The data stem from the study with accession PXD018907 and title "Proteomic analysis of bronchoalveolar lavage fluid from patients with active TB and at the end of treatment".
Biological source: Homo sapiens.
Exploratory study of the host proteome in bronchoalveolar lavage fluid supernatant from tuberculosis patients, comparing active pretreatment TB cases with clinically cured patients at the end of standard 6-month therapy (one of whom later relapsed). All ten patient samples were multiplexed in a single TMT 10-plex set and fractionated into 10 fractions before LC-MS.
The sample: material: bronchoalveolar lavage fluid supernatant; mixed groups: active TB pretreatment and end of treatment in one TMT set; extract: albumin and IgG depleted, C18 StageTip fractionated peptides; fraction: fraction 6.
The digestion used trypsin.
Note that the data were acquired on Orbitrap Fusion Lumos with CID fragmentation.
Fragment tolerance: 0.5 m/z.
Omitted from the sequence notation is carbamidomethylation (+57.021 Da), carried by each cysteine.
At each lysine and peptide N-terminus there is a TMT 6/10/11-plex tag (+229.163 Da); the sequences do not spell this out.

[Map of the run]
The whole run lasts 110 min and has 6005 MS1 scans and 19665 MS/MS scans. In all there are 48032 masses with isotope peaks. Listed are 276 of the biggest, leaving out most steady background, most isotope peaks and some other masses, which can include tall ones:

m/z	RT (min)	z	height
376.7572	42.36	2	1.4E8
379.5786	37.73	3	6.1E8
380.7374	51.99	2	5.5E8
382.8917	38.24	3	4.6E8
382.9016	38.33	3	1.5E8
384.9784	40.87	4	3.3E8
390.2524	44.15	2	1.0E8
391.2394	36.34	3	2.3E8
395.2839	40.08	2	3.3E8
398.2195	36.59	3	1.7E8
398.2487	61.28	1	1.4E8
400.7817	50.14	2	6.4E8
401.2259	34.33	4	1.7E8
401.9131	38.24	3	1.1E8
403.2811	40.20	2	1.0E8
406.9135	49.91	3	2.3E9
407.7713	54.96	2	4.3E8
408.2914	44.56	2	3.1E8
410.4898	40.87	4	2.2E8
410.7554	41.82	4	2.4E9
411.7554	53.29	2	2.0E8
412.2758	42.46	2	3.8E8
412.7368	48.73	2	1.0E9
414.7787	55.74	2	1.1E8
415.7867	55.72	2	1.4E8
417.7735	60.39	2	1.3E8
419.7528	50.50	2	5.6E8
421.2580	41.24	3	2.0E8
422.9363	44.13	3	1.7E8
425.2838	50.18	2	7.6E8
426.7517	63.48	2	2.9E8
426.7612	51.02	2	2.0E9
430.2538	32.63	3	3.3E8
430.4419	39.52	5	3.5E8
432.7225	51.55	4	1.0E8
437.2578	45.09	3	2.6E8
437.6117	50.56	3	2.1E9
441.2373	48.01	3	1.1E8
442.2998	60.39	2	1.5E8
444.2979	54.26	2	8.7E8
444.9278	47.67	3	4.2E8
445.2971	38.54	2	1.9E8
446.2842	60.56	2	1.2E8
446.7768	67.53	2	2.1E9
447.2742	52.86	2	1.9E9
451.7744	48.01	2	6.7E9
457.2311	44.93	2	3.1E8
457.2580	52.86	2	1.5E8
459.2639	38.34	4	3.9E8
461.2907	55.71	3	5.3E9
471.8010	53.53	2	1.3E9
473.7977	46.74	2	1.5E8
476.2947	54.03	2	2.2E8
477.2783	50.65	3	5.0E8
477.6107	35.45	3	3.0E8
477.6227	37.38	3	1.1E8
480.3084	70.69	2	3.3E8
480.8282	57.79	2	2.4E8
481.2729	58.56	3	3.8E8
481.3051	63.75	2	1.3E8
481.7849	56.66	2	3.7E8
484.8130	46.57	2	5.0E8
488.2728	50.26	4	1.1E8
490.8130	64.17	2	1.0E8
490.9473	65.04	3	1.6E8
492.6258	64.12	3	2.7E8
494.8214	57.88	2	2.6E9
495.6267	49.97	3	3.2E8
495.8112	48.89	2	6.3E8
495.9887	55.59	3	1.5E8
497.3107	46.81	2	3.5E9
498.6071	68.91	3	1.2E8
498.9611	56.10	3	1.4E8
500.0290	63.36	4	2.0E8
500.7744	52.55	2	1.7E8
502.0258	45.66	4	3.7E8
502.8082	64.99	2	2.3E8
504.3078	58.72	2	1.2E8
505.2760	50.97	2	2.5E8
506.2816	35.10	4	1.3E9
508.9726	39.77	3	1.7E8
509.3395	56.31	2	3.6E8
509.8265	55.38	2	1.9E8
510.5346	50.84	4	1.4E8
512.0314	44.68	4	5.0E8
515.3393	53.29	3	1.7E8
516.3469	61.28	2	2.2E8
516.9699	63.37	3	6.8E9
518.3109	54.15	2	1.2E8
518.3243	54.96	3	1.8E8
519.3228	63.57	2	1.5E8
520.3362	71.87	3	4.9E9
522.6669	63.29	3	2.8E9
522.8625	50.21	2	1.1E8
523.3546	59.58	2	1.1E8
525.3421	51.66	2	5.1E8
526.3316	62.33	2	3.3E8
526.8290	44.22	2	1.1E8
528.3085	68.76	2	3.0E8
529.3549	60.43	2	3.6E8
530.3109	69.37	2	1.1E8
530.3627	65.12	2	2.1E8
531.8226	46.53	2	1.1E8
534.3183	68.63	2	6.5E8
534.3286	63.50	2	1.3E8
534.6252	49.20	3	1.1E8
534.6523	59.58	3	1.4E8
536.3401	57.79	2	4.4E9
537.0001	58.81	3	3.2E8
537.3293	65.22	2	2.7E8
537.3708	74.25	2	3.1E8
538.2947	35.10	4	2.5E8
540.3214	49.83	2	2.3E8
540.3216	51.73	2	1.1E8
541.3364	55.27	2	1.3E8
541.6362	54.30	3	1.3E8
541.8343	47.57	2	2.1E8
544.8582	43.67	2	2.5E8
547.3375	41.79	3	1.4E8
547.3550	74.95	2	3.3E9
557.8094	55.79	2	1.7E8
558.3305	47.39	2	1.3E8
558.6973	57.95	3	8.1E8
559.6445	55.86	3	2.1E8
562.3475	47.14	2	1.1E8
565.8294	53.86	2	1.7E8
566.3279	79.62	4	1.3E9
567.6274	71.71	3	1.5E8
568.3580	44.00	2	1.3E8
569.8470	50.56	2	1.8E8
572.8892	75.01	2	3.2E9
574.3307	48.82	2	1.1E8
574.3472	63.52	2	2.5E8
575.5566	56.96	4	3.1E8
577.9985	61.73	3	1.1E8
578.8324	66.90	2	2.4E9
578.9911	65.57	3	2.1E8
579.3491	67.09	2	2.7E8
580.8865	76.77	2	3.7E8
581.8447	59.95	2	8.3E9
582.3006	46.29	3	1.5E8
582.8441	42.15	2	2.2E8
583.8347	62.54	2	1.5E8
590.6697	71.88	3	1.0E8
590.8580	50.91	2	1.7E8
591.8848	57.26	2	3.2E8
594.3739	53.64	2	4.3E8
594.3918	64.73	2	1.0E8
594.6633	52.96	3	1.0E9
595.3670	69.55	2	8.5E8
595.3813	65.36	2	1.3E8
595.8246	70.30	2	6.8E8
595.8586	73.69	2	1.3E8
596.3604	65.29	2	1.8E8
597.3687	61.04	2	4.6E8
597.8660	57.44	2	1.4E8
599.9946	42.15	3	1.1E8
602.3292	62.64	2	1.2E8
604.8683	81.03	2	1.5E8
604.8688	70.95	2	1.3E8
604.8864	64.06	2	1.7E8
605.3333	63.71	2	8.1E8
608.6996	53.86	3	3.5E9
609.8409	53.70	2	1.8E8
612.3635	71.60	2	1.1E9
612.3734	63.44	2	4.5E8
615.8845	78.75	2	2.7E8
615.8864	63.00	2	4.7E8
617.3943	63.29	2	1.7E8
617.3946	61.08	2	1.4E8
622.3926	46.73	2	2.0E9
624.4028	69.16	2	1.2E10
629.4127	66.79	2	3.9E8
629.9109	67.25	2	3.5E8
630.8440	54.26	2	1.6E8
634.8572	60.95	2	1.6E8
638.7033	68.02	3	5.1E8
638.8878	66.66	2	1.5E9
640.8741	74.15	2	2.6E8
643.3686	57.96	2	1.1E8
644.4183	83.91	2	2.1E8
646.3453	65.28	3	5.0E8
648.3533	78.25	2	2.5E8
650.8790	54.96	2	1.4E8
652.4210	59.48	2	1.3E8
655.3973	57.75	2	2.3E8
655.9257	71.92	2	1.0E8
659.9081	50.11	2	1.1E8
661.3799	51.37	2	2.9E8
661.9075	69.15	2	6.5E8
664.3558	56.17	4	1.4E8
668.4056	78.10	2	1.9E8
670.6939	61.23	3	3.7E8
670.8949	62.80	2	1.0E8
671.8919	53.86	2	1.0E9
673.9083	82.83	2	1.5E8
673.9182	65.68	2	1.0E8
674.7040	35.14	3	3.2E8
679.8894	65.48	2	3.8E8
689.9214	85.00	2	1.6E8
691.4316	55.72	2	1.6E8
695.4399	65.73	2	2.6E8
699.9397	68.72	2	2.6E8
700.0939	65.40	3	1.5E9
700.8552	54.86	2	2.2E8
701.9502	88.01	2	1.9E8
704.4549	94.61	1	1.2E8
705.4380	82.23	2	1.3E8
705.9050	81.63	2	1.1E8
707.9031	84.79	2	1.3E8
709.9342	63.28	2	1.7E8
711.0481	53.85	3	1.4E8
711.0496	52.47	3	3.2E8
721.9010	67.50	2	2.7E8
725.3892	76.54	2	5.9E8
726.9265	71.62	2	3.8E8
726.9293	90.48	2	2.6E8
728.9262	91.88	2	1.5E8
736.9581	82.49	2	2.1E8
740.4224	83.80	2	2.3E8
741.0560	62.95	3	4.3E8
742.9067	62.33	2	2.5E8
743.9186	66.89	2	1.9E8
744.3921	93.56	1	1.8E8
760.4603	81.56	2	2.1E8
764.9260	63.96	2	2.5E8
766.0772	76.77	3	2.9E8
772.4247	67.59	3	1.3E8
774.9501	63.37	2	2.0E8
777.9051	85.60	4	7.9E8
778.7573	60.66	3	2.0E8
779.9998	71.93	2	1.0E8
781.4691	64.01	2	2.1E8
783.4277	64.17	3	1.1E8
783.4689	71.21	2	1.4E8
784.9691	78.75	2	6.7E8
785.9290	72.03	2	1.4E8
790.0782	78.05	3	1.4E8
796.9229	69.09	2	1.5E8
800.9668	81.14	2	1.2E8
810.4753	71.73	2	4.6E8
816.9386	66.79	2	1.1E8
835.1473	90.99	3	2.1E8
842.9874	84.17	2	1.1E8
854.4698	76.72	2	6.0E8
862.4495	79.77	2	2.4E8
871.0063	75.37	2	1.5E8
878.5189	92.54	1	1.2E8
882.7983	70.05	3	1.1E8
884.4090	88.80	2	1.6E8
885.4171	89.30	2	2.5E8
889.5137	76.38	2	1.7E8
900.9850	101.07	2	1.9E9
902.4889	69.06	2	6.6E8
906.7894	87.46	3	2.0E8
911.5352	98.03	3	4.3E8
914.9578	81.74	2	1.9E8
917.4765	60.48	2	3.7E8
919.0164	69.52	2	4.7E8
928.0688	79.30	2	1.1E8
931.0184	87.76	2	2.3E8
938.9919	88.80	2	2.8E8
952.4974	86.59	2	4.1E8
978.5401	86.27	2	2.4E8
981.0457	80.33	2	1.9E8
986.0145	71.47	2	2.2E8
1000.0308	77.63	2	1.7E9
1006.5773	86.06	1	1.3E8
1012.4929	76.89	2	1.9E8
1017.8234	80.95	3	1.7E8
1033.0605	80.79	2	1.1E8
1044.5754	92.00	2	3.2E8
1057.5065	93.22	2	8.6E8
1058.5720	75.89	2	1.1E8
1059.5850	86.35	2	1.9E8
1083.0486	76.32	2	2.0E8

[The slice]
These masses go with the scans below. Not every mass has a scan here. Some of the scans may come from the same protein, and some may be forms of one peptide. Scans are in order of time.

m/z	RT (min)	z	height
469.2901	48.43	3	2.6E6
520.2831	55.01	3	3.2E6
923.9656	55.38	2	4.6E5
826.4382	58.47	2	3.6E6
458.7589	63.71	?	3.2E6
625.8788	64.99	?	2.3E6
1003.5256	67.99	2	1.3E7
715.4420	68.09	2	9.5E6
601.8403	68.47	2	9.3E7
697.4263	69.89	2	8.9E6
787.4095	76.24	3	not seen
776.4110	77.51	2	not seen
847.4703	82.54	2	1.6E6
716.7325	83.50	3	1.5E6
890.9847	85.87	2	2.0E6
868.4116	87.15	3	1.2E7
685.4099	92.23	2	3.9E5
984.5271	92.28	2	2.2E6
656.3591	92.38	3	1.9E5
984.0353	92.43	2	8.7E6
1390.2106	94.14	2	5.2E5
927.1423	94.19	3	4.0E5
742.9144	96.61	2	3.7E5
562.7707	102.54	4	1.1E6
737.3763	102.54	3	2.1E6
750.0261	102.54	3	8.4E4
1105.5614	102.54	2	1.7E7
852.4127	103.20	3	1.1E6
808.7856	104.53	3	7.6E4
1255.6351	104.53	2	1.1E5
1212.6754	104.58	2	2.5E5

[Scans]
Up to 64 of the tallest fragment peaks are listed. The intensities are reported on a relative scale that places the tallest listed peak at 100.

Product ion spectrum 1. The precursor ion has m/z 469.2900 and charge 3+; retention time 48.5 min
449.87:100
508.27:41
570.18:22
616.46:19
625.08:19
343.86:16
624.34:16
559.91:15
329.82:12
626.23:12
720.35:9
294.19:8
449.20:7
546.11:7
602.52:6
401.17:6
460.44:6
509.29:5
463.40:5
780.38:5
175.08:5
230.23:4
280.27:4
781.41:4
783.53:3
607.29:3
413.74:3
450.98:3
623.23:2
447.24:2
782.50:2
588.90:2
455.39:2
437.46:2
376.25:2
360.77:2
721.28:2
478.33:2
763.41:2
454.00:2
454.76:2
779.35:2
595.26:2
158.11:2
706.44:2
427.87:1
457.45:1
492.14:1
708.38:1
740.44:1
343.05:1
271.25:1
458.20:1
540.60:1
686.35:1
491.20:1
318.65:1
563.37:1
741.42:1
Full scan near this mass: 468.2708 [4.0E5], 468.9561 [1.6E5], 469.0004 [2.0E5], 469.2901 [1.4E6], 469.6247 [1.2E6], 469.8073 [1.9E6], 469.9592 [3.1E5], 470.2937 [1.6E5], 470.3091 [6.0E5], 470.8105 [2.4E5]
Peptide: KVPN(+0.98)GYLR
Reliability: 0.98
Annotated peaks: 449.87 is b4++ | 508.27 is y4+ | 616.46 is b7++ | 343.86 is b2++ | 559.91 is b6++ | 720.35 is y6+ | 509.29 is y4+ isotope | 175.08 is y1+ | 783.53 is b3+ | 623.23 is y5+ | 360.77 is y6++ | 721.28 is y6+ isotope | 478.33 is b5++

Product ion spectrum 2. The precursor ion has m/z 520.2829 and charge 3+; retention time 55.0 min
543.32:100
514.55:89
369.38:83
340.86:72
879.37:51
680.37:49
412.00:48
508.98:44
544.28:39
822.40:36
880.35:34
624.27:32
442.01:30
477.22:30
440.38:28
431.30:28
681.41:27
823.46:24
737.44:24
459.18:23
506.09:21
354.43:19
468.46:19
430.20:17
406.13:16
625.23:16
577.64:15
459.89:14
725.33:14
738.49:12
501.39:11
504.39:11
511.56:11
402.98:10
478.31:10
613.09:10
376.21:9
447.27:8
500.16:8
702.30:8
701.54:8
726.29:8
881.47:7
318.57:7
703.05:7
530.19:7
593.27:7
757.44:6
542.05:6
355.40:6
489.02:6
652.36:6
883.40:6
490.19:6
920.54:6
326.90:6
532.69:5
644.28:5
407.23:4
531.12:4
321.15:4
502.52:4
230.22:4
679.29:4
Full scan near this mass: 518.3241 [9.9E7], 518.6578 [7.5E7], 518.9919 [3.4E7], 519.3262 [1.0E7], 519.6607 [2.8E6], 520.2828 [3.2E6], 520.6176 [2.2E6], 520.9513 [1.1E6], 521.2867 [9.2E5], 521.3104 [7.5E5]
Peptide: SILHGPTFAACR
Reliability: 0.99
Annotated peaks: 543.32 is b3+ | 514.55 is precursor-H2O+++ | 369.38 is b5++ | 340.86 is b4++ | 879.37 is y8+ | 680.37 is b4+ | 412.00 is y7++ | 508.98 is y9++ | 544.28 is b3+ isotope | 822.40 is y7+ | 880.35 is y8+ isotope | 624.27 is y5+ | 477.22 is y4+ | 440.38 is y8++ | 431.30 is y8-H2O++ | 681.41 is b4+ isotope | 823.46 is y7+ isotope | 737.44 is b5+ | 459.18 is y4-H2O+ or b7-H2O++ | 468.46 is b7++ | 430.20 is b2+ | 406.13 is y3+ | 625.23 is y5+ isotope | 577.64 is b9++ | 725.33 is y6+ | 738.49 is b5+ isotope | 478.31 is y4+ isotope | 726.29 is y6+ isotope | 652.36 is a4+ | 407.23 is y3+ isotope

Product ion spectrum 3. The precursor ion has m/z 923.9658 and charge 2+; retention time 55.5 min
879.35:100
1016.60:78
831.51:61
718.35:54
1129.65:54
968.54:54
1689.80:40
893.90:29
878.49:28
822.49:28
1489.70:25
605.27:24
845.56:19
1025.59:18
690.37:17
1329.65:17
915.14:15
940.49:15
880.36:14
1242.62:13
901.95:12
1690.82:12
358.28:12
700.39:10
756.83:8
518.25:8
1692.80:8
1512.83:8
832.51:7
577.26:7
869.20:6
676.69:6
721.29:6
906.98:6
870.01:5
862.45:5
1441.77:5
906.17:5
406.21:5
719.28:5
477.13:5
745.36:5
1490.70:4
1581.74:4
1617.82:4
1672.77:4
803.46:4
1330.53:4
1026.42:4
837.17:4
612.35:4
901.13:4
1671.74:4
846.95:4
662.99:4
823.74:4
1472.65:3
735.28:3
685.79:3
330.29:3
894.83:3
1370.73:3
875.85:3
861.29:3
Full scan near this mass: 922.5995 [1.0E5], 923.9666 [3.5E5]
Relative to scan 2, the neutral mass is about 288.09 Da heavier. The peaks in common include scan 2's y3+, y4+, y7+ and y8+. Shifted by that mass: that scan's b2+ to 718.35 (b4+ here), b3+ to 831.51 (b5+ here), b4+ to 968.54 (b6+ here), b5+ to 1025.59 (b7+ here).
Peptide: QCSILHGPTFAACR
Reliability: 0.99
Annotated peaks: 879.35 is y8+ | 1016.60 is y9+ | 831.51 is b5+ | 718.35 is b4+ | 1129.65 is y10+ | 968.54 is b6+ | 822.49 is y7+ | 1489.70 is y13+ | 605.27 is b3+ | 1025.59 is b7+ | 690.37 is a4+ | 1329.65 is y12+ | 915.14 is precursor-H2O++ | 940.49 is a6+ | 880.36 is y8+ isotope | 1242.62 is y11+ | 358.28 is b1+ | 700.39 is b4-H2O+ | 756.83 is b12++ | 518.25 is b2+ | 1512.83 is b12+ | 832.51 is b5+ isotope | 577.26 is a3+ | 862.45 is y8-NH3+ | 1441.77 is b11+ | 406.21 is y3+ | 719.28 is b4+ isotope | 477.13 is y4+ | 745.36 is y13++ | 1490.70 is y13+ isotope | 1672.77 is b13+ | 803.46 is a5+ | 1330.53 is y12+ isotope | 1026.42 is b7+ isotope | 1472.65 is y13-NH3+ | 330.29 is a1+ | 1370.73 is b10+

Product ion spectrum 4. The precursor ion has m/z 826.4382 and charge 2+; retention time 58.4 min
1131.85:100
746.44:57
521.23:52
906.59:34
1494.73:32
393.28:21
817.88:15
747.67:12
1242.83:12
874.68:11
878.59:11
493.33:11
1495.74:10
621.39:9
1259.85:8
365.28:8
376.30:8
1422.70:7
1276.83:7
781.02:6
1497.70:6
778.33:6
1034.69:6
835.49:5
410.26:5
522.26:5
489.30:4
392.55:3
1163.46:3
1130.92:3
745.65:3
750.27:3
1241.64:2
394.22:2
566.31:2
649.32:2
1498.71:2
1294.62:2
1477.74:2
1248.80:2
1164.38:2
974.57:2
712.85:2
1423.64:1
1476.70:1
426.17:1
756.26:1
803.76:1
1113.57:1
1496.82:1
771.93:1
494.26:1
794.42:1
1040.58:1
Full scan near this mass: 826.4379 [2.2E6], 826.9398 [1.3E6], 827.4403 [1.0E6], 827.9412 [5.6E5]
Peptide: YQPCGAPCLK
Reliability: 0.99
Annotated peaks: 1131.85 is y8+ | 746.44 is y4+ | 521.23 is b2+ | 906.59 is b6+ | 393.28 is b1+ | 817.88 is precursor-H2O++ | 1242.83 is y9-NH3+ | 874.68 is y6+ | 878.59 is a6+ | 493.33 is a2+ | 1259.85 is y9+ | 365.28 is a1+ | 376.30 is y1+ | 1276.83 is b9+ | 778.33 is b4+ | 1034.69 is y7+ | 835.49 is b5+ | 522.26 is b2+ isotope | 489.30 is y2+ | 1163.46 is b8+ | 394.22 is b1+ isotope | 566.31 is y8++ | 649.32 is y3+ | 1164.38 is b8+ isotope

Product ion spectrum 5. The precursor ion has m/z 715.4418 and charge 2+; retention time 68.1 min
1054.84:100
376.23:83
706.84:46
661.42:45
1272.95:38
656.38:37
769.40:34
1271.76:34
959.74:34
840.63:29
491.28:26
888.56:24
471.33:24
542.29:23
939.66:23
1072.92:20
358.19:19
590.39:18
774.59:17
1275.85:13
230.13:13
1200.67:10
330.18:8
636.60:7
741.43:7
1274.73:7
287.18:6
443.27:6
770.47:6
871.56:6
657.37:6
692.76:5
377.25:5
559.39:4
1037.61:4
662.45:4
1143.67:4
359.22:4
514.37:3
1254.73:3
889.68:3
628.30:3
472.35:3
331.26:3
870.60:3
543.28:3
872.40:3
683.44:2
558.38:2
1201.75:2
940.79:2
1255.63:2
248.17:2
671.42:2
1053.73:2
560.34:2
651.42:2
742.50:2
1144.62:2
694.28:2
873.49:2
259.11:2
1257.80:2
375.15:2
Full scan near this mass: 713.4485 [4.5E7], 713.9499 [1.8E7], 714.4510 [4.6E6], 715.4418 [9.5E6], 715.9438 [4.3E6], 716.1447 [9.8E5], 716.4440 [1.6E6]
Peptide: GALANIAVDK
Reliability: 0.99
Annotated peaks: 1054.84 is b9+ | 376.23 is y1+ | 706.84 is precursor-H2O++ | 661.42 is y4+ | 656.38 is b5+ | 769.40 is b6+ | 959.74 is y7+ | 840.63 is b7+ | 491.28 is y2+ | 888.56 is y6+ | 471.33 is b3+ | 542.29 is b4+ | 939.66 is b8+ | 1072.92 is y8+ | 358.19 is b2+ | 590.39 is y3+ | 774.59 is y5+ | 330.18 is a2+ | 741.43 is a6+ | 287.18 is b1+ | 443.27 is a3+ | 770.47 is b6+ isotope | 871.56 is y6-NH3+ | 657.37 is b5+ isotope | 377.25 is y1+ isotope | 1037.61 is b9-NH3+ | 662.45 is y4+ isotope | 1143.67 is y9+ | 514.37 is a4+ | 889.68 is y6+ isotope | 472.35 is b3+ isotope | 870.60 is y6-H2O+ | 543.28 is b4+ isotope | 872.40 is y6-NH3+ isotope | 940.79 is b8+ isotope | 1144.62 is y9+ isotope

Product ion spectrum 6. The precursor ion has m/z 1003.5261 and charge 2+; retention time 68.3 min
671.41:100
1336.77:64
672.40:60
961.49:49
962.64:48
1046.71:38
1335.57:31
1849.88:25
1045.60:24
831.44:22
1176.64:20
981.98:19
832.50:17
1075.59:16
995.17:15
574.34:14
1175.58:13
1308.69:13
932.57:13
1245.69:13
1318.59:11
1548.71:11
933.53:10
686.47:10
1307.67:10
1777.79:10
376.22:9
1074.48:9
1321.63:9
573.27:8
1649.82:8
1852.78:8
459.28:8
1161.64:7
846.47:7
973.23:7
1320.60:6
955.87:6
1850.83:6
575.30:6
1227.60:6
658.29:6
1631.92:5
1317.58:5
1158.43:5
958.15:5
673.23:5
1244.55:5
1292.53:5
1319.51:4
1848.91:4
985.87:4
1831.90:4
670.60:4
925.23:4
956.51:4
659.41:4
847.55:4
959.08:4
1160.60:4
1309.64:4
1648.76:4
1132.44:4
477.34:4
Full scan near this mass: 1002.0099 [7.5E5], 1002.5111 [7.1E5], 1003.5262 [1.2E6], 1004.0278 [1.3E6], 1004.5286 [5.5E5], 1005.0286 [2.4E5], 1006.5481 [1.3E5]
Peptide: GATGGLCDLTCPPTK
Reliability: 0.99
Annotated peaks: 671.41 is y4+ | 961.49 is b8+ | 1335.57 is b11+ | 1045.60 is y7+ | 831.44 is y5+ | 574.34 is y3+ | 1175.58 is b10+ | 932.57 is y6+ | 1318.59 is b11-NH3+ | 686.47 is b6+ | 1307.67 is a11+ | 376.22 is y1+ | 1074.48 is b9+ | 573.27 is b5+ | 846.47 is b7+ | 1320.60 is y9+ | 575.30 is y3+ isotope | 658.29 is a6+ | 1631.92 is y13-NH3+ | 1317.58 is b11-H2O+ | 1319.51 is b11-NH3+ isotope | 847.55 is b7+ isotope | 1160.60 is y8+ | 1648.76 is y13+ | 477.34 is y2+

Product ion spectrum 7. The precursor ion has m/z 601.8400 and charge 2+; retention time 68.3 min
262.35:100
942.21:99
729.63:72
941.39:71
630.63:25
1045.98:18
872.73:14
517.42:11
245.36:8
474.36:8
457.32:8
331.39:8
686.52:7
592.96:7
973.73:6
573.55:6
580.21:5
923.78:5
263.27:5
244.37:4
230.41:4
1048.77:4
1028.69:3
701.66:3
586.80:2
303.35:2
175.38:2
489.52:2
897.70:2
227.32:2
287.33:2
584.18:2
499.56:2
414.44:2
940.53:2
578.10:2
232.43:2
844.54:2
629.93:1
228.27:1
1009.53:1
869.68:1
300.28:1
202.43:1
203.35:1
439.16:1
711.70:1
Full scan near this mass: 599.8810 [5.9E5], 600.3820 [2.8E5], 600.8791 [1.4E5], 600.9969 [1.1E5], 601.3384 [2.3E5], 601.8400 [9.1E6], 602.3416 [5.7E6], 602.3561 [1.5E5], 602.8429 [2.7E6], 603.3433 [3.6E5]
Peptide: TWLVPDSR
Reliability: 0.99
Annotated peaks: 262.35 is y2+ | 729.63 is b4+ | 630.63 is b3+ | 872.73 is y7+ | 517.42 is b2+ | 245.36 is y2-NH3+ | 474.36 is y4+ | 457.32 is y4-NH3+ | 331.39 is b1+ | 686.52 is y6+ | 592.96 is precursor-H2O++ | 573.55 is y5+ | 923.78 is b6-H2O+ | 244.37 is y2-H2O+ | 1028.69 is b7+ | 701.66 is a4+ | 303.35 is a1+ | 175.38 is y1+ | 489.52 is a2+

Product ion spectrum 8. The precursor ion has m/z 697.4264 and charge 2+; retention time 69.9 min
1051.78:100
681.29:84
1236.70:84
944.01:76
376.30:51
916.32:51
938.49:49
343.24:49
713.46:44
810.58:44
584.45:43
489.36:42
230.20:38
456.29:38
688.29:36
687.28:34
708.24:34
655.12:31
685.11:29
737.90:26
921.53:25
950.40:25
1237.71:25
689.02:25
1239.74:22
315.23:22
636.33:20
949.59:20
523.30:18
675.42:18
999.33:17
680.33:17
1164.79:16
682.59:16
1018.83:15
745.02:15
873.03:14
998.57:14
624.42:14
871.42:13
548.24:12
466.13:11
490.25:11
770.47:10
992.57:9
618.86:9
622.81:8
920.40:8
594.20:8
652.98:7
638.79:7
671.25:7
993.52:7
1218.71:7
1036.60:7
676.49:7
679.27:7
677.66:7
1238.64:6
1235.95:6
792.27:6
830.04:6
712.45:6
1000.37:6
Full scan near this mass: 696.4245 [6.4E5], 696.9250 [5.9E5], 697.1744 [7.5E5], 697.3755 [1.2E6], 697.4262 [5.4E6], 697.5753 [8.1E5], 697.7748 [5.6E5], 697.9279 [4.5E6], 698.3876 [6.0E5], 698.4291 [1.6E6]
Peptide: ILQEGTFK
Reliability: 0.99
Annotated peaks: 1051.78 is y7+ | 681.29 is y4+ | 376.30 is y1+ | 938.49 is y6+ | 343.24 is b1+ | 713.46 is b4+ | 810.58 is y5+ | 584.45 is b3+ | 456.29 is b2+ | 688.29 is precursor-H2O++ | 921.53 is y6-NH3+ | 315.23 is a1+ | 523.30 is y2+ | 624.42 is y3+ | 871.42 is b6+ | 770.47 is b5+ | 920.40 is y6-H2O+

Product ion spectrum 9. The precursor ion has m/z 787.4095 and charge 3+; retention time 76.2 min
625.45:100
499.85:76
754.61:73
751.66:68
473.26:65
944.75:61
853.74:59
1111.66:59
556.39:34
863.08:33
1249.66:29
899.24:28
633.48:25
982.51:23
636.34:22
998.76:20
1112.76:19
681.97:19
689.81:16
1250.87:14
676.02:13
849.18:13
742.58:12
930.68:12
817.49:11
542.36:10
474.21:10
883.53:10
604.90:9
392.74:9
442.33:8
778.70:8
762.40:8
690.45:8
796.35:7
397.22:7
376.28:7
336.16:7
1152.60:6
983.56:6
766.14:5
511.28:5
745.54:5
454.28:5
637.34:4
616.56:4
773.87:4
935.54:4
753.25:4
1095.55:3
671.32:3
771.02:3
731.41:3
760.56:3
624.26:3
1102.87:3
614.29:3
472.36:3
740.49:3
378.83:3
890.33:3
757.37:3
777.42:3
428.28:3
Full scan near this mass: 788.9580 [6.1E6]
Peptide: SGHCLVDLPGLEGCYPK
Reliability: 0.99
Annotated peaks: 625.45 is y9++ | 499.85 is b7++ | 754.61 is b12++ | 473.26 is y2+ | 944.75 is b15++ | 853.74 is y5+ or b14-H2O++ | 1111.66 is b8+ | 556.39 is b8++ | 863.08 is b14++ | 1249.66 is y9+ | 633.48 is b10++ | 982.51 is y6+ | 636.34 is y3+ | 998.76 is b7+ | 1112.76 is b8+ isotope | 681.97 is y10++ | 689.81 is b11++ | 474.21 is y2+ isotope | 883.53 is b6+ | 604.90 is b9++ | 392.74 is b5++ | 442.33 is b6++ | 796.35 is y4+ | 376.28 is y1+ | 336.16 is b4++ | 1152.60 is y8+ | 983.56 is y6+ isotope | 511.28 is b3+ | 745.54 is b12-H2O++ | 637.34 is y3+ isotope | 935.54 is b15-H2O++ | 1095.55 is y7+ | 671.32 is b4+

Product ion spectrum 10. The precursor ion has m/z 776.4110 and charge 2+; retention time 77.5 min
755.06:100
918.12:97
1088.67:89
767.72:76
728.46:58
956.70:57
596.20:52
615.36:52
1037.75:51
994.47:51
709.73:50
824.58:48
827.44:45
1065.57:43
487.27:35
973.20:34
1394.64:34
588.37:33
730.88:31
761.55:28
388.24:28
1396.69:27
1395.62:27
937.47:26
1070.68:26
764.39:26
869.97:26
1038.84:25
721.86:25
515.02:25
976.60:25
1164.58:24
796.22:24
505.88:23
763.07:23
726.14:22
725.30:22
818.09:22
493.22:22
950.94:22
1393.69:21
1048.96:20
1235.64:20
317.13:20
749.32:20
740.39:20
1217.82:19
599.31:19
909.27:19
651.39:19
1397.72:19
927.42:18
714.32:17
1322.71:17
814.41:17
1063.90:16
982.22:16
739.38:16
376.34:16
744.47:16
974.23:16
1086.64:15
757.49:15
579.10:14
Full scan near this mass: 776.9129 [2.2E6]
Peptide: SAVQLVENFCR
Reliability: 0.99
Annotated peaks: 767.72 is precursor-H2O++ | 728.46 is b5+ | 956.70 is b7+ | 596.20 is y4+ | 615.36 is b4+ | 824.58 is y6+ | 827.44 is b6+ | 1065.57 is y8+ | 487.27 is b3+ | 388.24 is b2+ | 937.47 is y7+ | 1070.68 is b8+ | 1164.58 is y9+ | 725.30 is y5+ | 1235.64 is y10+ | 317.13 is b1+ or y2-H2O+ | 1217.82 is b9+

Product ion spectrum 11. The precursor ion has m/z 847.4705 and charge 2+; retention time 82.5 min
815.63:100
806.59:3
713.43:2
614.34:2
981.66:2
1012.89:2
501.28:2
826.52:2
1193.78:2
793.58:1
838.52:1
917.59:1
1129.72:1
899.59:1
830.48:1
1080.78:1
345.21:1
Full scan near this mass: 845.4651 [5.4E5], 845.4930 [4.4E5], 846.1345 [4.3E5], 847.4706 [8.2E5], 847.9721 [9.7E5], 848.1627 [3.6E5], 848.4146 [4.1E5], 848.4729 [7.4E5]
Peptide: N(+0.98)GVLVSVLGTTTM(+15.99)R
Reliability: 0.90
Annotated peaks: 713.43 is b5+ | 614.34 is b4+ | 899.59 is b7+

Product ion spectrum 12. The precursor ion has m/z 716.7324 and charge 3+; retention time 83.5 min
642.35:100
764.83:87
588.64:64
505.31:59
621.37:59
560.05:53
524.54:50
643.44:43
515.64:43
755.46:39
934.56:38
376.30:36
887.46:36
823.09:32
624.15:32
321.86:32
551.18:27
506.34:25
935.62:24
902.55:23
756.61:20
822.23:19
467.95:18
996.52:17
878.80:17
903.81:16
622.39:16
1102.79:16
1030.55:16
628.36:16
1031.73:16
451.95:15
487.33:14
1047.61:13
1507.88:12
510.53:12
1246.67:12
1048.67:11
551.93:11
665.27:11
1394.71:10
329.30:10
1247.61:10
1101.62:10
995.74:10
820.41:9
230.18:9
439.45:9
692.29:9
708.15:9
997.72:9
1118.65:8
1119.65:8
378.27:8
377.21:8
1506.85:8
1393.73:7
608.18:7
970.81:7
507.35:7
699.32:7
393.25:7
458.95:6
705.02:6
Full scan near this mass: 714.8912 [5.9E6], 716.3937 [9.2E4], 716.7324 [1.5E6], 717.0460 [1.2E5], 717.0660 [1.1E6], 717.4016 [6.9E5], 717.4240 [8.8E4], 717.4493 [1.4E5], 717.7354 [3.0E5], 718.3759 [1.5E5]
Peptide: YLN(+0.98)AGAGGIAGAFIHEK
Reliability: 0.98
Annotated peaks: 642.35 is y3+ | 764.83 is y14++ | 588.64 is b11++ | 505.31 is y2+ | 621.37 is b3+ | 560.05 is b10++ | 524.54 is b9++ | 643.44 is y3+ isotope | 515.64 is b9-H2O++ or y7++ | 755.46 is y4+ | 934.56 is b8+ | 376.30 is y1+ | 887.46 is b16++ | 624.15 is b12++ | 321.86 is y3++ | 935.62 is b8+ isotope | 902.55 is y5+ | 756.61 is y4+ isotope | 822.23 is y15++ or b15++ | 467.95 is b8++ | 878.80 is y16++ | 622.39 is b3+ isotope | 1030.55 is y7+ | 451.95 is y5++ | 487.33 is y2-H2O+ or y6++ | 1047.61 is b9+ | 1246.67 is b12+ | 665.27 is y11++ | 1247.61 is b12+ isotope | 1101.62 is y8+ | 820.41 is b6+ | 439.45 is b7++ | 1118.65 is b10+ | 378.27 is y4++ | 377.21 is y1+ isotope | 1506.85 is b14+ | 1393.73 is b13+ | 608.18 is y9++ | 393.25 is b1+ | 458.95 is b8-H2O++

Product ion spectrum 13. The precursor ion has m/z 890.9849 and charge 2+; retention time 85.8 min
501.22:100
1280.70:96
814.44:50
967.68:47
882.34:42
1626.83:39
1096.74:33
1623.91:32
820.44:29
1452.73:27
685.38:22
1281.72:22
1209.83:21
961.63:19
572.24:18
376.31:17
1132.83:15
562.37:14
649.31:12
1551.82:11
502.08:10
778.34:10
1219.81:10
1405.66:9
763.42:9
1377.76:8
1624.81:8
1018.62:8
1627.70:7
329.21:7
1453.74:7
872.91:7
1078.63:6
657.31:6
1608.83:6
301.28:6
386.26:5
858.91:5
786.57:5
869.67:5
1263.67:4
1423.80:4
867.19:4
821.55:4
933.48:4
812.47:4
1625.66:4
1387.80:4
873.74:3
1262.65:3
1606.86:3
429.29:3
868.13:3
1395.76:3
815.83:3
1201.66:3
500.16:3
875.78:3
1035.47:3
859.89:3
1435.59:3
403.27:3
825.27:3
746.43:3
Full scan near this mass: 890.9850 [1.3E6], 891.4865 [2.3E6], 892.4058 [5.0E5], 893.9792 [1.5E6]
Peptide: VGDALEFGNSWK
Reliability: 0.99
Annotated peaks: 501.22 is b3+ | 1280.70 is y9+ | 814.44 is b6+ | 967.68 is y6+ | 882.34 is precursor-H2O++ | 1096.74 is y7+ | 820.44 is y5+ | 1452.73 is y11+ | 685.38 is b5+ | 1281.72 is y9+ isotope | 1209.83 is y8+ | 961.63 is b7+ | 572.24 is b4+ | 376.31 is y1+ | 1132.83 is b9+ | 562.37 is y2+ | 649.31 is y3+ | 502.08 is b3+ isotope | 1219.81 is b10+ | 1405.66 is b11+ | 763.42 is y4+ | 1377.76 is y10-H2O+ or a11+ | 1018.62 is b8+ | 329.21 is b1+ | 1453.74 is y11+ isotope | 1078.63 is y7-H2O+ | 657.31 is a5+ | 301.28 is a1+ | 386.26 is b2+ | 1263.67 is y9-NH3+ | 821.55 is y5+ isotope | 933.48 is a7+ | 1387.80 is b11-H2O+ | 1262.65 is y9-H2O+ | 1395.76 is y10+ | 1201.66 is b10-H2O+ | 1435.59 is y11-NH3+ | 746.43 is y4-NH3+

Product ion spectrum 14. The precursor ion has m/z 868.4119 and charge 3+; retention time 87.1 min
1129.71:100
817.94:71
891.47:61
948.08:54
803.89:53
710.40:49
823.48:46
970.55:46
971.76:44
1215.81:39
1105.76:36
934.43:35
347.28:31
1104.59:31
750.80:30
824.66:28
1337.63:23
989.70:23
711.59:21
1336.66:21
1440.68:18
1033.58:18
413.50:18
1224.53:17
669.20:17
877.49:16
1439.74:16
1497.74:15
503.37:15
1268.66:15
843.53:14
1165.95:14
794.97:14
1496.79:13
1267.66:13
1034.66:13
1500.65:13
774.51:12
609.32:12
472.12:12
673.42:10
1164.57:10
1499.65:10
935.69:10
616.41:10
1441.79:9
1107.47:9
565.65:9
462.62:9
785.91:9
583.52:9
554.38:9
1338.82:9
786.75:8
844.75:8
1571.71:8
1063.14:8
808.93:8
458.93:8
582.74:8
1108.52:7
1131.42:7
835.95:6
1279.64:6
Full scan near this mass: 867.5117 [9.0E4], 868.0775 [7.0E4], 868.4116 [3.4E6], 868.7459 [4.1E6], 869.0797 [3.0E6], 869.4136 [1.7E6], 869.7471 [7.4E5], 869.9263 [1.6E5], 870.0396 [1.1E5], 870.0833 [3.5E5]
Peptide: LCLGTCVAYGDGHFITFDGDR
Reliability: 0.99
Annotated peaks: 710.40 is y6+ | 823.48 is y7+ | 970.55 is y8+ | 934.43 is b6+ | 347.28 is y3+ | 1104.59 is b8+ | 750.80 is y13++ | 824.66 is y7+ isotope | 711.59 is y6+ isotope | 1336.66 is y12+ | 1033.58 is b7+ | 669.20 is y12++ | 1439.74 is b11+ | 1497.74 is b12+ isotope | 503.37 is b2+ | 1496.79 is b12+ | 1267.66 is b9+ | 1034.66 is b7+ isotope | 774.51 is b5+ | 609.32 is y5+ | 673.42 is b4+ | 1164.57 is y10+ | 1499.65 is y13+ | 616.41 is b3+ | 1107.47 is y9+ | 785.91 is y14++ | 554.38 is y9++ | 582.74 is y10++ | 1108.52 is y9+ isotope | 1131.42 is y20++ | 1279.64 is y11+

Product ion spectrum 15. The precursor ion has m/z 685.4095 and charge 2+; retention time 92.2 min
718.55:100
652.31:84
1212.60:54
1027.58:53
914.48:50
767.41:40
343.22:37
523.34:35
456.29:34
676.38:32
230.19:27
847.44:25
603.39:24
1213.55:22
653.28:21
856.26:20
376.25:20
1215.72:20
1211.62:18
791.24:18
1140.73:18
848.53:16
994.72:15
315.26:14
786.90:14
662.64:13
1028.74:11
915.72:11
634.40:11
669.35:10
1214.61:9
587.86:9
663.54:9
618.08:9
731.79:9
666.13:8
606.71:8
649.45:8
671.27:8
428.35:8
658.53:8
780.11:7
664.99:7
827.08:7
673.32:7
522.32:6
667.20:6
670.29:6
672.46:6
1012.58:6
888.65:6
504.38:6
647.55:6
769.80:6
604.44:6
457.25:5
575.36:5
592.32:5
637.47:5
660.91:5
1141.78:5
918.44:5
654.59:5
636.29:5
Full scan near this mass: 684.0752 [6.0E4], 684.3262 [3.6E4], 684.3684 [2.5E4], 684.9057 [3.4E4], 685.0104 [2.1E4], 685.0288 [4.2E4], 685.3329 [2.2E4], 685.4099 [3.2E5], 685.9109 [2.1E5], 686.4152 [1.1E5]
Peptide: LLFDEFK
Reliability: 0.99
Annotated peaks: 718.55 is b4+ | 652.31 is y3+ | 1027.58 is y6+ | 914.48 is y5+ | 767.41 is y4+ | 343.22 is b1+ | 523.34 is y2+ | 456.29 is b2+ | 676.38 is precursor-H2O++ | 847.44 is b5+ | 603.39 is b3+ | 653.28 is y3+ isotope | 376.25 is y1+ | 848.53 is b5+ isotope | 315.26 is a1+ | 1028.74 is y6+ isotope | 634.40 is y3-H2O+ | 428.35 is a2+ | 604.44 is b3+ isotope | 457.25 is b2+ isotope | 575.36 is a3+

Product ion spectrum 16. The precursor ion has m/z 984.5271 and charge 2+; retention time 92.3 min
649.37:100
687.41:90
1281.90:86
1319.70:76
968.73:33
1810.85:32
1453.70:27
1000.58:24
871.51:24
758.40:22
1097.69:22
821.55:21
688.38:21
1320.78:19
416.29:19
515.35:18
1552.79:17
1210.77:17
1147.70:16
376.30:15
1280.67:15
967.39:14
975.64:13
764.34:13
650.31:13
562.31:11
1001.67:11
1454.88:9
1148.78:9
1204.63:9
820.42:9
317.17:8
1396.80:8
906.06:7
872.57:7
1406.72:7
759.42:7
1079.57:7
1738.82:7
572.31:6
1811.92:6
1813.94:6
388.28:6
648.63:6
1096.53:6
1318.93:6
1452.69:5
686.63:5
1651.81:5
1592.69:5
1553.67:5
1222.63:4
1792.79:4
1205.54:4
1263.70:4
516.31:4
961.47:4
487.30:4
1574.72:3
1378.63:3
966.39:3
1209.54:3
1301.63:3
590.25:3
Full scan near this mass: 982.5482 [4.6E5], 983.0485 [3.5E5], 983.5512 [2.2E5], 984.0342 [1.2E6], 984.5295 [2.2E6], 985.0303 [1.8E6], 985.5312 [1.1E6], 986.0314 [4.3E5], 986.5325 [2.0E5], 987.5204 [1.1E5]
Against scan 13, this peptide measures about 187.08 Da heavier. Recurring here: scan 13's y1+, y2+ and y3+. Shifted by that mass: that scan's b9+ to 1319.70 (b11+ here), b10+ to 1406.72 (b12+ here), b11+ to 1592.69 (b13+ here), y8+ to 1396.80 (y10+ here).
Peptide: SVVGDALEFGN(+0.98)SWK
Reliability: 0.99
Annotated peaks: 649.37 is y3+ | 687.41 is b5+ | 1281.90 is y9+ | 1319.70 is b11+ | 968.73 is y6+ | 1453.70 is y11+ | 1000.58 is b8+ | 871.51 is b7+ | 758.40 is b6+ | 1097.69 is y7+ | 821.55 is y5+ | 688.38 is b5+ isotope | 1320.78 is b11+ isotope | 416.29 is b2+ | 515.35 is b3+ | 1552.79 is y12+ | 1210.77 is y8+ | 1147.70 is b9+ | 376.30 is y1+ | 975.64 is precursor-H2O++ | 764.34 is y4+ | 650.31 is y3+ isotope | 562.31 is y2+ | 1001.67 is b8+ isotope | 1454.88 is y11+ isotope | 1148.78 is b9+ isotope | 1204.63 is b10+ | 317.17 is b1+ | 1396.80 is y10+ | 872.57 is b7+ isotope | 1406.72 is b12+ | 759.42 is b6+ isotope | 1079.57 is y7-H2O+ | 572.31 is b4+ | 388.28 is a2+ | 1651.81 is y13+ | 1592.69 is b13+ | 1553.67 is y12+ isotope | 1205.54 is b10+ isotope | 1263.70 is y9-H2O+ | 516.31 is b3+ isotope | 487.30 is a3+ | 1574.72 is b13-H2O+ | 1301.63 is b11-H2O+

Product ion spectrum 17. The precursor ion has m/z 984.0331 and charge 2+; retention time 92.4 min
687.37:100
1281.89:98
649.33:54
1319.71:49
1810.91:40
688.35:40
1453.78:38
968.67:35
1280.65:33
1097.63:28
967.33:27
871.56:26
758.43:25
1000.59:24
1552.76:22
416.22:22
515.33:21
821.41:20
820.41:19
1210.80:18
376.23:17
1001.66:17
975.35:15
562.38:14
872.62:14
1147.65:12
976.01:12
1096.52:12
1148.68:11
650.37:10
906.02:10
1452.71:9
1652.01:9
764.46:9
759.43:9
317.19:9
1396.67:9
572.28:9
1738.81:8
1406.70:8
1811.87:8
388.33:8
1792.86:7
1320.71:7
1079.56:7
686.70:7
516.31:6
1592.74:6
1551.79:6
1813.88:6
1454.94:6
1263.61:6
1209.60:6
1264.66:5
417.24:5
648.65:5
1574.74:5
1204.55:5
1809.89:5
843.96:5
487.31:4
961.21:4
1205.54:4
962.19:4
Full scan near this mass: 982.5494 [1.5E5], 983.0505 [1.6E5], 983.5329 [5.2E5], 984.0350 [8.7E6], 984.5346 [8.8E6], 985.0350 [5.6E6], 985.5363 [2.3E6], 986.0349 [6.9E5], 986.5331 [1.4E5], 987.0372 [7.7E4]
Against scan 16, this peptide measures about 0.99 Da lighter. The peaks in common include scan 16's b6+, b7+, b8+, b9+, b10+, y1+, y2+ and y3+.
Peptide: SVVGDALEFGNSWK
Reliability: 0.99
Annotated peaks: 687.37 is b5+ | 649.33 is y3+ | 688.35 is b5+ isotope | 1280.65 is y9+ | 967.33 is y6+ | 871.56 is b7+ | 758.43 is b6+ | 1000.59 is b8+ | 416.22 is b2+ | 515.33 is b3+ | 820.41 is y5+ | 376.23 is y1+ | 1001.66 is b8+ isotope | 562.38 is y2+ | 872.62 is b7+ isotope | 1147.65 is b9+ | 976.01 is precursor-NH3++ | 1096.52 is y7+ | 1148.68 is b9+ isotope | 650.37 is y3+ isotope | 1452.71 is y11+ | 759.43 is b6+ isotope | 317.19 is b1+ | 572.28 is b4+ | 388.33 is a2+ | 1079.56 is y7-NH3+ | 516.31 is b3+ isotope | 1551.79 is y12+ | 1263.61 is y9-NH3+ | 1209.60 is y8+ | 1264.66 is y9-NH3+ isotope | 417.24 is b2+ isotope | 1574.74 is b13-NH3+ | 1204.55 is b10+ | 487.31 is a3+ | 1205.54 is b10+ isotope

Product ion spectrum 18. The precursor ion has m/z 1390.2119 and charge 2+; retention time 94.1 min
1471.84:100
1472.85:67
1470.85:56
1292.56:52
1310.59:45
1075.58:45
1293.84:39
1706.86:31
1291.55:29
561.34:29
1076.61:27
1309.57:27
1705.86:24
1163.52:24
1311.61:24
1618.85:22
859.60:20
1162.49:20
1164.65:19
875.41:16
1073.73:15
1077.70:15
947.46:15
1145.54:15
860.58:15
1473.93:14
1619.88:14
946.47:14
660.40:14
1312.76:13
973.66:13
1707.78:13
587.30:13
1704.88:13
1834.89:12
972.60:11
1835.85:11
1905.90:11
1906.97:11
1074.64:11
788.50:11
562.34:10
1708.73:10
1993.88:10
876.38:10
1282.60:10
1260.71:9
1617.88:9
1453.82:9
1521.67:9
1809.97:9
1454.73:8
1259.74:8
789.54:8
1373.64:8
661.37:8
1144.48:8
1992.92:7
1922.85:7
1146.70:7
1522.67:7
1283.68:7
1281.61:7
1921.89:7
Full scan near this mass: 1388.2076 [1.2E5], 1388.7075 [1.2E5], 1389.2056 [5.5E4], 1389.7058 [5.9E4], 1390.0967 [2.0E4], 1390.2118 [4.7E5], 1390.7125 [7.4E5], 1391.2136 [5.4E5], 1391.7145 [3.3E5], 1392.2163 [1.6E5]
Peptide: DIECQAESFPNWTLAQVGQK
Reliability: 0.99
Annotated peaks: 1470.85 is y11+ | 1292.56 is b9-NH3+ | 1075.58 is b7+ | 1706.86 is b12+ | 1291.55 is b9-H2O+ | 561.34 is y3+ | 1076.61 is b7+ isotope | 1309.57 is b9+ | 859.60 is y6+ | 1162.49 is b8+ | 875.41 is b5+ | 1073.73 is y8+ | 1145.54 is b8-NH3+ | 946.47 is b6+ | 660.40 is y4+ | 1707.78 is b12+ isotope | 587.30 is b3+ | 1704.88 is y13+ | 972.60 is y7+ | 1074.64 is y8+ isotope | 788.50 is y5+ | 562.34 is y3+ isotope | 876.38 is b5+ isotope | 1617.88 is y12+ | 1453.82 is y11-NH3+ | 1454.73 is y11-NH3+ isotope | 1259.74 is y9+ | 1373.64 is y10+ | 661.37 is y4+ isotope | 1144.48 is b8-H2O+ | 1146.70 is b8-NH3+ isotope | 1281.61 is a9+

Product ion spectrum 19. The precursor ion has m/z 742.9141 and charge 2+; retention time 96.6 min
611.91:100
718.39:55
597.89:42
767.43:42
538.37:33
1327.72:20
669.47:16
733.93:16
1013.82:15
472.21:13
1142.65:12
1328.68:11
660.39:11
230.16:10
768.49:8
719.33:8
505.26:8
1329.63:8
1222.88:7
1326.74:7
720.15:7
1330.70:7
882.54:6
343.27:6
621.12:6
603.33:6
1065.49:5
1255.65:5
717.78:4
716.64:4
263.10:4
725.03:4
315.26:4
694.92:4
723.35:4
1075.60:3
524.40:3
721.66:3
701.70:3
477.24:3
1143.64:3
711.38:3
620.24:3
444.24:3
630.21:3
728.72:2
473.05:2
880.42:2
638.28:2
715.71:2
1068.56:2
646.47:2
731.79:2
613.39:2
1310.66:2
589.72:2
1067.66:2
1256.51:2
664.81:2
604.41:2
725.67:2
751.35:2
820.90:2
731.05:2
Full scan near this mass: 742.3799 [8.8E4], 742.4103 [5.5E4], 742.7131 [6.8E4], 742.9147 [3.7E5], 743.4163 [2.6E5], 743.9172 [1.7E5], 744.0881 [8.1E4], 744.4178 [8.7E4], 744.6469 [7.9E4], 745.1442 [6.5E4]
Peptide: LEMDKFPF
Reliability: 0.99
Annotated peaks: 611.91 is b6++ | 718.39 is b4+ | 767.43 is y4+ | 538.37 is b5++ | 733.93 is precursor-H2O++ | 1013.82 is y6+ | 472.21 is b2+ | 1142.65 is y7+ | 660.39 is b7++ | 768.49 is y4+ isotope | 719.33 is b4+ isotope | 1222.88 is b6+ | 882.54 is y5+ | 343.27 is b1+ | 603.33 is b3+ | 263.10 is y2+ | 315.26 is a1+ | 1075.60 is b5+ | 1143.64 is y7+ isotope | 444.24 is a2+ | 473.05 is b2+ isotope | 604.41 is b3+ isotope

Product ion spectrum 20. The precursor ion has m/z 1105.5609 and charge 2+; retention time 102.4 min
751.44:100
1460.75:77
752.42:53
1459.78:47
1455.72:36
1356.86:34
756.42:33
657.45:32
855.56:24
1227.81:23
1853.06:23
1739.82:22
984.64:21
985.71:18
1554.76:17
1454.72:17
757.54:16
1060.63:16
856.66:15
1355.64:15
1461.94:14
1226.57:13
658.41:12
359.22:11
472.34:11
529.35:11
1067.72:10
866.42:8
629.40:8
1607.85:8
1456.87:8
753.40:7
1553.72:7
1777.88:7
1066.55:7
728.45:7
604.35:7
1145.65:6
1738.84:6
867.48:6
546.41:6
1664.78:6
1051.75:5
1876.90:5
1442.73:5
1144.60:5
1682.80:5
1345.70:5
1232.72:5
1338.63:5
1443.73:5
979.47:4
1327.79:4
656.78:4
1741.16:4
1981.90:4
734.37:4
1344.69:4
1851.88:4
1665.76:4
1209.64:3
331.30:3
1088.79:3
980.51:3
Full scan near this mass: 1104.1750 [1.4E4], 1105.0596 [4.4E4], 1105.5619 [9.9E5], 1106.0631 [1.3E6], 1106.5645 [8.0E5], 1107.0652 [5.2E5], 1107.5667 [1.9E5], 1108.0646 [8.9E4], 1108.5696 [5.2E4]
Peptide: ELGQVVECSLDFGLVCR
Reliability: 0.99
Annotated peaks: 751.44 is y6+ | 752.42 is y6+ isotope | 1459.78 is b11+ | 756.42 is b5+ | 657.45 is b4+ | 855.56 is b6+ | 984.64 is b7+ | 1454.72 is y12+ | 757.54 is b5+ isotope | 856.66 is b6+ isotope | 1355.64 is y11+ | 1226.57 is y10+ | 658.41 is b4+ isotope | 359.22 is b1+ | 472.34 is b2+ | 529.35 is b3+ | 866.42 is y7+ | 629.40 is a4+ | 1553.72 is y13+ | 1066.55 is y9+ | 728.45 is a5+ | 604.35 is y5+ | 1738.84 is y15+ | 867.48 is y7+ isotope | 1664.78 is y14-NH3+ | 1442.73 is b11-NH3+ | 1144.60 is b8+ | 1338.63 is y11-NH3+ | 1443.73 is b11-NH3+ isotope | 979.47 is y8+ | 1327.79 is b10-NH3+ | 734.37 is y6-NH3+ | 1344.69 is b10+ | 1851.88 is y16+ | 1665.76 is y14-NH3+ isotope | 1209.64 is y10-NH3+ | 331.30 is a1+ | 980.51 is y8+ isotope

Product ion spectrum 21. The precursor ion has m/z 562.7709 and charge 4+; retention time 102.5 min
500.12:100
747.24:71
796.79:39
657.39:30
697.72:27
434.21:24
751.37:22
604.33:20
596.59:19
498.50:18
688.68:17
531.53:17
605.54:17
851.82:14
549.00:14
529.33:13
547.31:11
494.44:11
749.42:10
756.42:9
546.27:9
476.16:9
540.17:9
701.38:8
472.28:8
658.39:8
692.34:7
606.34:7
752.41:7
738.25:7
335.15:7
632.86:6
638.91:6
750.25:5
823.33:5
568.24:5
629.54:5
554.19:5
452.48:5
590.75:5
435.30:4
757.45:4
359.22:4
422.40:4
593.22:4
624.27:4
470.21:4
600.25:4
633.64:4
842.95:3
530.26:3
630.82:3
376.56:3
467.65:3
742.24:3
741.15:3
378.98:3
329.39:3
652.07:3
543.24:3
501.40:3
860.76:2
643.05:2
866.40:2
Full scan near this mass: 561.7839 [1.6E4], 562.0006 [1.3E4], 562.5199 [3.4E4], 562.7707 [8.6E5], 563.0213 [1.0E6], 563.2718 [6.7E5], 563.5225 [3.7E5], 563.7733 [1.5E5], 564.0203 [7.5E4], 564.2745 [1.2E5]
Compared with scan 20, the neutral mass is about 37.95 Da heavier. The peaks in common include scan 20's b1+, b2+, b3+, b4+, b5+, y5+ and y6+.
Peptide: ELGQVVECSLDFGLVCR with a calcium ion in place of two protons (+37.947 Da); the site is not settled
Reliability: 0.90
Annotated peaks: 747.24 is y12++ | 796.79 is y13++ | 657.39 is b4+ | 697.72 is y11++ | 434.21 is y3+ | 751.37 is y6+ | 604.33 is y5+ | 529.33 is b3+ | 547.31 is y4+ | 749.42 is b11++ | 756.42 is b5+ | 472.28 is b2+ | 658.39 is b4+ isotope | 752.41 is y6+ isotope | 335.15 is y2+ | 632.86 is y10++ | 435.30 is y3+ isotope | 757.45 is b5+ isotope | 359.22 is b1+

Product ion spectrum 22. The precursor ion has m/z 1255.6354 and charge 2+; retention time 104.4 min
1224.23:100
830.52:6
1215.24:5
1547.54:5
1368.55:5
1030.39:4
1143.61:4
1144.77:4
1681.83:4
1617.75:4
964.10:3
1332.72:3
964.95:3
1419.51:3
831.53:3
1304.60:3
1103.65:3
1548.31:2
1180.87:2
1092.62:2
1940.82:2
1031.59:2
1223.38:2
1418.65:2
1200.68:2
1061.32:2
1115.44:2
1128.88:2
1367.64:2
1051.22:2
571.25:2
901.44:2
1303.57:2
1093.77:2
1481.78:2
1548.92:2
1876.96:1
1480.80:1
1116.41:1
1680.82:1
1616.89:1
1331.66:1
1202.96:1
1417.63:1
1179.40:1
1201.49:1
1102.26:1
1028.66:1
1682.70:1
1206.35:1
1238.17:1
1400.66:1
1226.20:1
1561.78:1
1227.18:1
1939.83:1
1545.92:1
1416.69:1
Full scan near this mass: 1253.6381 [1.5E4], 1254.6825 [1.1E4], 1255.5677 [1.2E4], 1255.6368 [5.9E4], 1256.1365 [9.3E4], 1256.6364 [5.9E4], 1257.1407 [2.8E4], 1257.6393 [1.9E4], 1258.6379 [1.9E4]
Peptide: IVEGSDAEIGMSPWQVM(+15.99)LFR
Reliability: 0.90
Annotated peaks: 830.52 is b6+ | 1143.61 is b9+ | 831.53 is b6+ isotope | 1092.62 is y8+ | 1418.65 is b12+ | 1200.68 is b10+ | 1093.77 is y8+ isotope | 1331.66 is b11+ | 1201.49 is b10+ isotope

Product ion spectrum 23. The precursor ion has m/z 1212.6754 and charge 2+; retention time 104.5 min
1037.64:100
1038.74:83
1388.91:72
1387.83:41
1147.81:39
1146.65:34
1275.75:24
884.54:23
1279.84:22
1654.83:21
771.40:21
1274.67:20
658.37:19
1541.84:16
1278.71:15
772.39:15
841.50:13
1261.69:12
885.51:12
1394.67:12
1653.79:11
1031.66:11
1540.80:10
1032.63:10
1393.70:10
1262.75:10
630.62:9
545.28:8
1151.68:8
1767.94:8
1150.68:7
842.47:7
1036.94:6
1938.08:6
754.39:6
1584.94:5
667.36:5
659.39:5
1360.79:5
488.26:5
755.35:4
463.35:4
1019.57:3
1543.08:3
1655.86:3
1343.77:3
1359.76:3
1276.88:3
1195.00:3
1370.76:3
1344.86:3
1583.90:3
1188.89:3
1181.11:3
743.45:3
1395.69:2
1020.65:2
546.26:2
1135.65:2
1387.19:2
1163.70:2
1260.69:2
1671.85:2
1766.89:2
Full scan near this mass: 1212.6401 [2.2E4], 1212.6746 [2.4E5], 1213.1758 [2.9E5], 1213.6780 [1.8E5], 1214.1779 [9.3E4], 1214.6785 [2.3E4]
Peptide: EEGLILFDQIPVSSGFSK
Reliability: 0.99
Annotated peaks: 1037.64 is y8+ | 1038.74 is y8+ isotope | 1387.83 is b10+ | 1146.65 is b8+ | 884.54 is b6+ | 771.40 is b5+ | 1274.67 is b9+ | 658.37 is b4+ | 1278.71 is y10+ | 841.50 is y6+ | 1261.69 is y10-NH3+ | 885.51 is b6+ isotope | 1653.79 is y13+ | 1031.66 is b7+ | 1540.80 is y12+ | 1393.70 is y11+ | 1262.75 is y10-NH3+ isotope | 545.28 is b3+ | 1150.68 is y9+ | 842.47 is y6+ isotope | 754.39 is y5+ | 667.36 is y4+ | 659.39 is b4+ isotope | 488.26 is b2+ | 463.35 is y2+ | 1019.57 is y8-H2O+ | 1359.76 is a10+ | 1370.76 is b10-NH3+ | 1583.90 is b12+ | 743.45 is a5+ | 546.26 is b3+ isotope | 1260.69 is y10-H2O+ | 1766.89 is y14+

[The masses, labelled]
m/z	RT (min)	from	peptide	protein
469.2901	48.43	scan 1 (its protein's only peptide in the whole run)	KVPN(+0.98)GYLR	ACP5 (rests on one peptide)
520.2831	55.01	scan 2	SILHGPTFAACR	MUC5B
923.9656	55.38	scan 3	QCSILHGPTFAACR	MUC5B
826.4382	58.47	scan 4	YQPCGAPCLK	MUC5B
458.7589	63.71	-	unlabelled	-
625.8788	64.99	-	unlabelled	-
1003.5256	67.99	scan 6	GATGGLCDLTCPPTK	MUC5B
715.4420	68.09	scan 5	GALANIAVDK	HLA-DRA
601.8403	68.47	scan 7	TWLVPDSR	MUC5B
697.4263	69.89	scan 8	ILQEGTFK	MUC5B
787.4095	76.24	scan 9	SGHCLVDLPGLEGCYPK	MUC5B
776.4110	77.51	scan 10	SAVQLVENFCR	F2
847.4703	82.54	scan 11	N(+0.98)GVLVSVLGTTTM(+15.99)R	MUC5B
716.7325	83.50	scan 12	YLN(+0.98)AGAGGIAGAFIHEK	KYNU
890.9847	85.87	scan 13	VGDALEFGNSWK	MUC5B
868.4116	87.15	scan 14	LCLGTCVAYGDGHFITFDGDR	MUC5B
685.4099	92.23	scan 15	LLFDEFK	PIR
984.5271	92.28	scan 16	SVVGDALEFGN(+0.98)SWK	MUC5B
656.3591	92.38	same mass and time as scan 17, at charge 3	SVVGDALEFGNSWK	MUC5B
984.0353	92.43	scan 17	SVVGDALEFGNSWK	MUC5B
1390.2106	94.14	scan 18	DIECQAESFPNWTLAQVGQK	MUC5B
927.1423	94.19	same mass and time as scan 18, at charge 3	DIECQAESFPNWTLAQVGQK	MUC5B
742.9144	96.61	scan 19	LEMDKFPF	ALPL
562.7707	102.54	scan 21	ELGQVVECSLDFGLVCR and a calcium ion in place of two protons (+37.947 Da), position not fixed by the fragments	MUC5B
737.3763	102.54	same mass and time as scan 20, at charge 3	ELGQVVECSLDFGLVCR	MUC5B
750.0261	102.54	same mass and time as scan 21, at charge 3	ELGQVVECSLDFGLVCR plus a calcium ion in place of two protons (+37.947 Da), site not determined	MUC5B
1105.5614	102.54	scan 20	ELGQVVECSLDFGLVCR	MUC5B
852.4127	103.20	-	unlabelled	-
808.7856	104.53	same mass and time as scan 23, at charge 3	EEGLILFDQIPVSSGFSK	MUC5B
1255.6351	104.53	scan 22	IVEGSDAEIGMSPWQVM(+15.99)LFR	F2
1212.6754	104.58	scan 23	EEGLILFDQIPVSSGFSK	MUC5B

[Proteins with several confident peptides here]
- Scans 2, 3, 4, 6, 7, 8, 9, 11, 13, 14, 16, 17, 18, 20, 21 and 23: 14 peptides of Mucin-5B (MUC5B, Q9HC84). These scans cover residues 890-910, 965-972, 1043-1056, 1084-1097, 1168-1177, 1183-1199, 1546-1565, 2372-2388, 5156-5187, 5249-5256 and 5349-5363 of its 5762 residues.
- Scans 10 and 22: 2 peptides of Prothrombin (F2, P00734). These scans cover residues 253-263 and 364-383 of its 622 residues.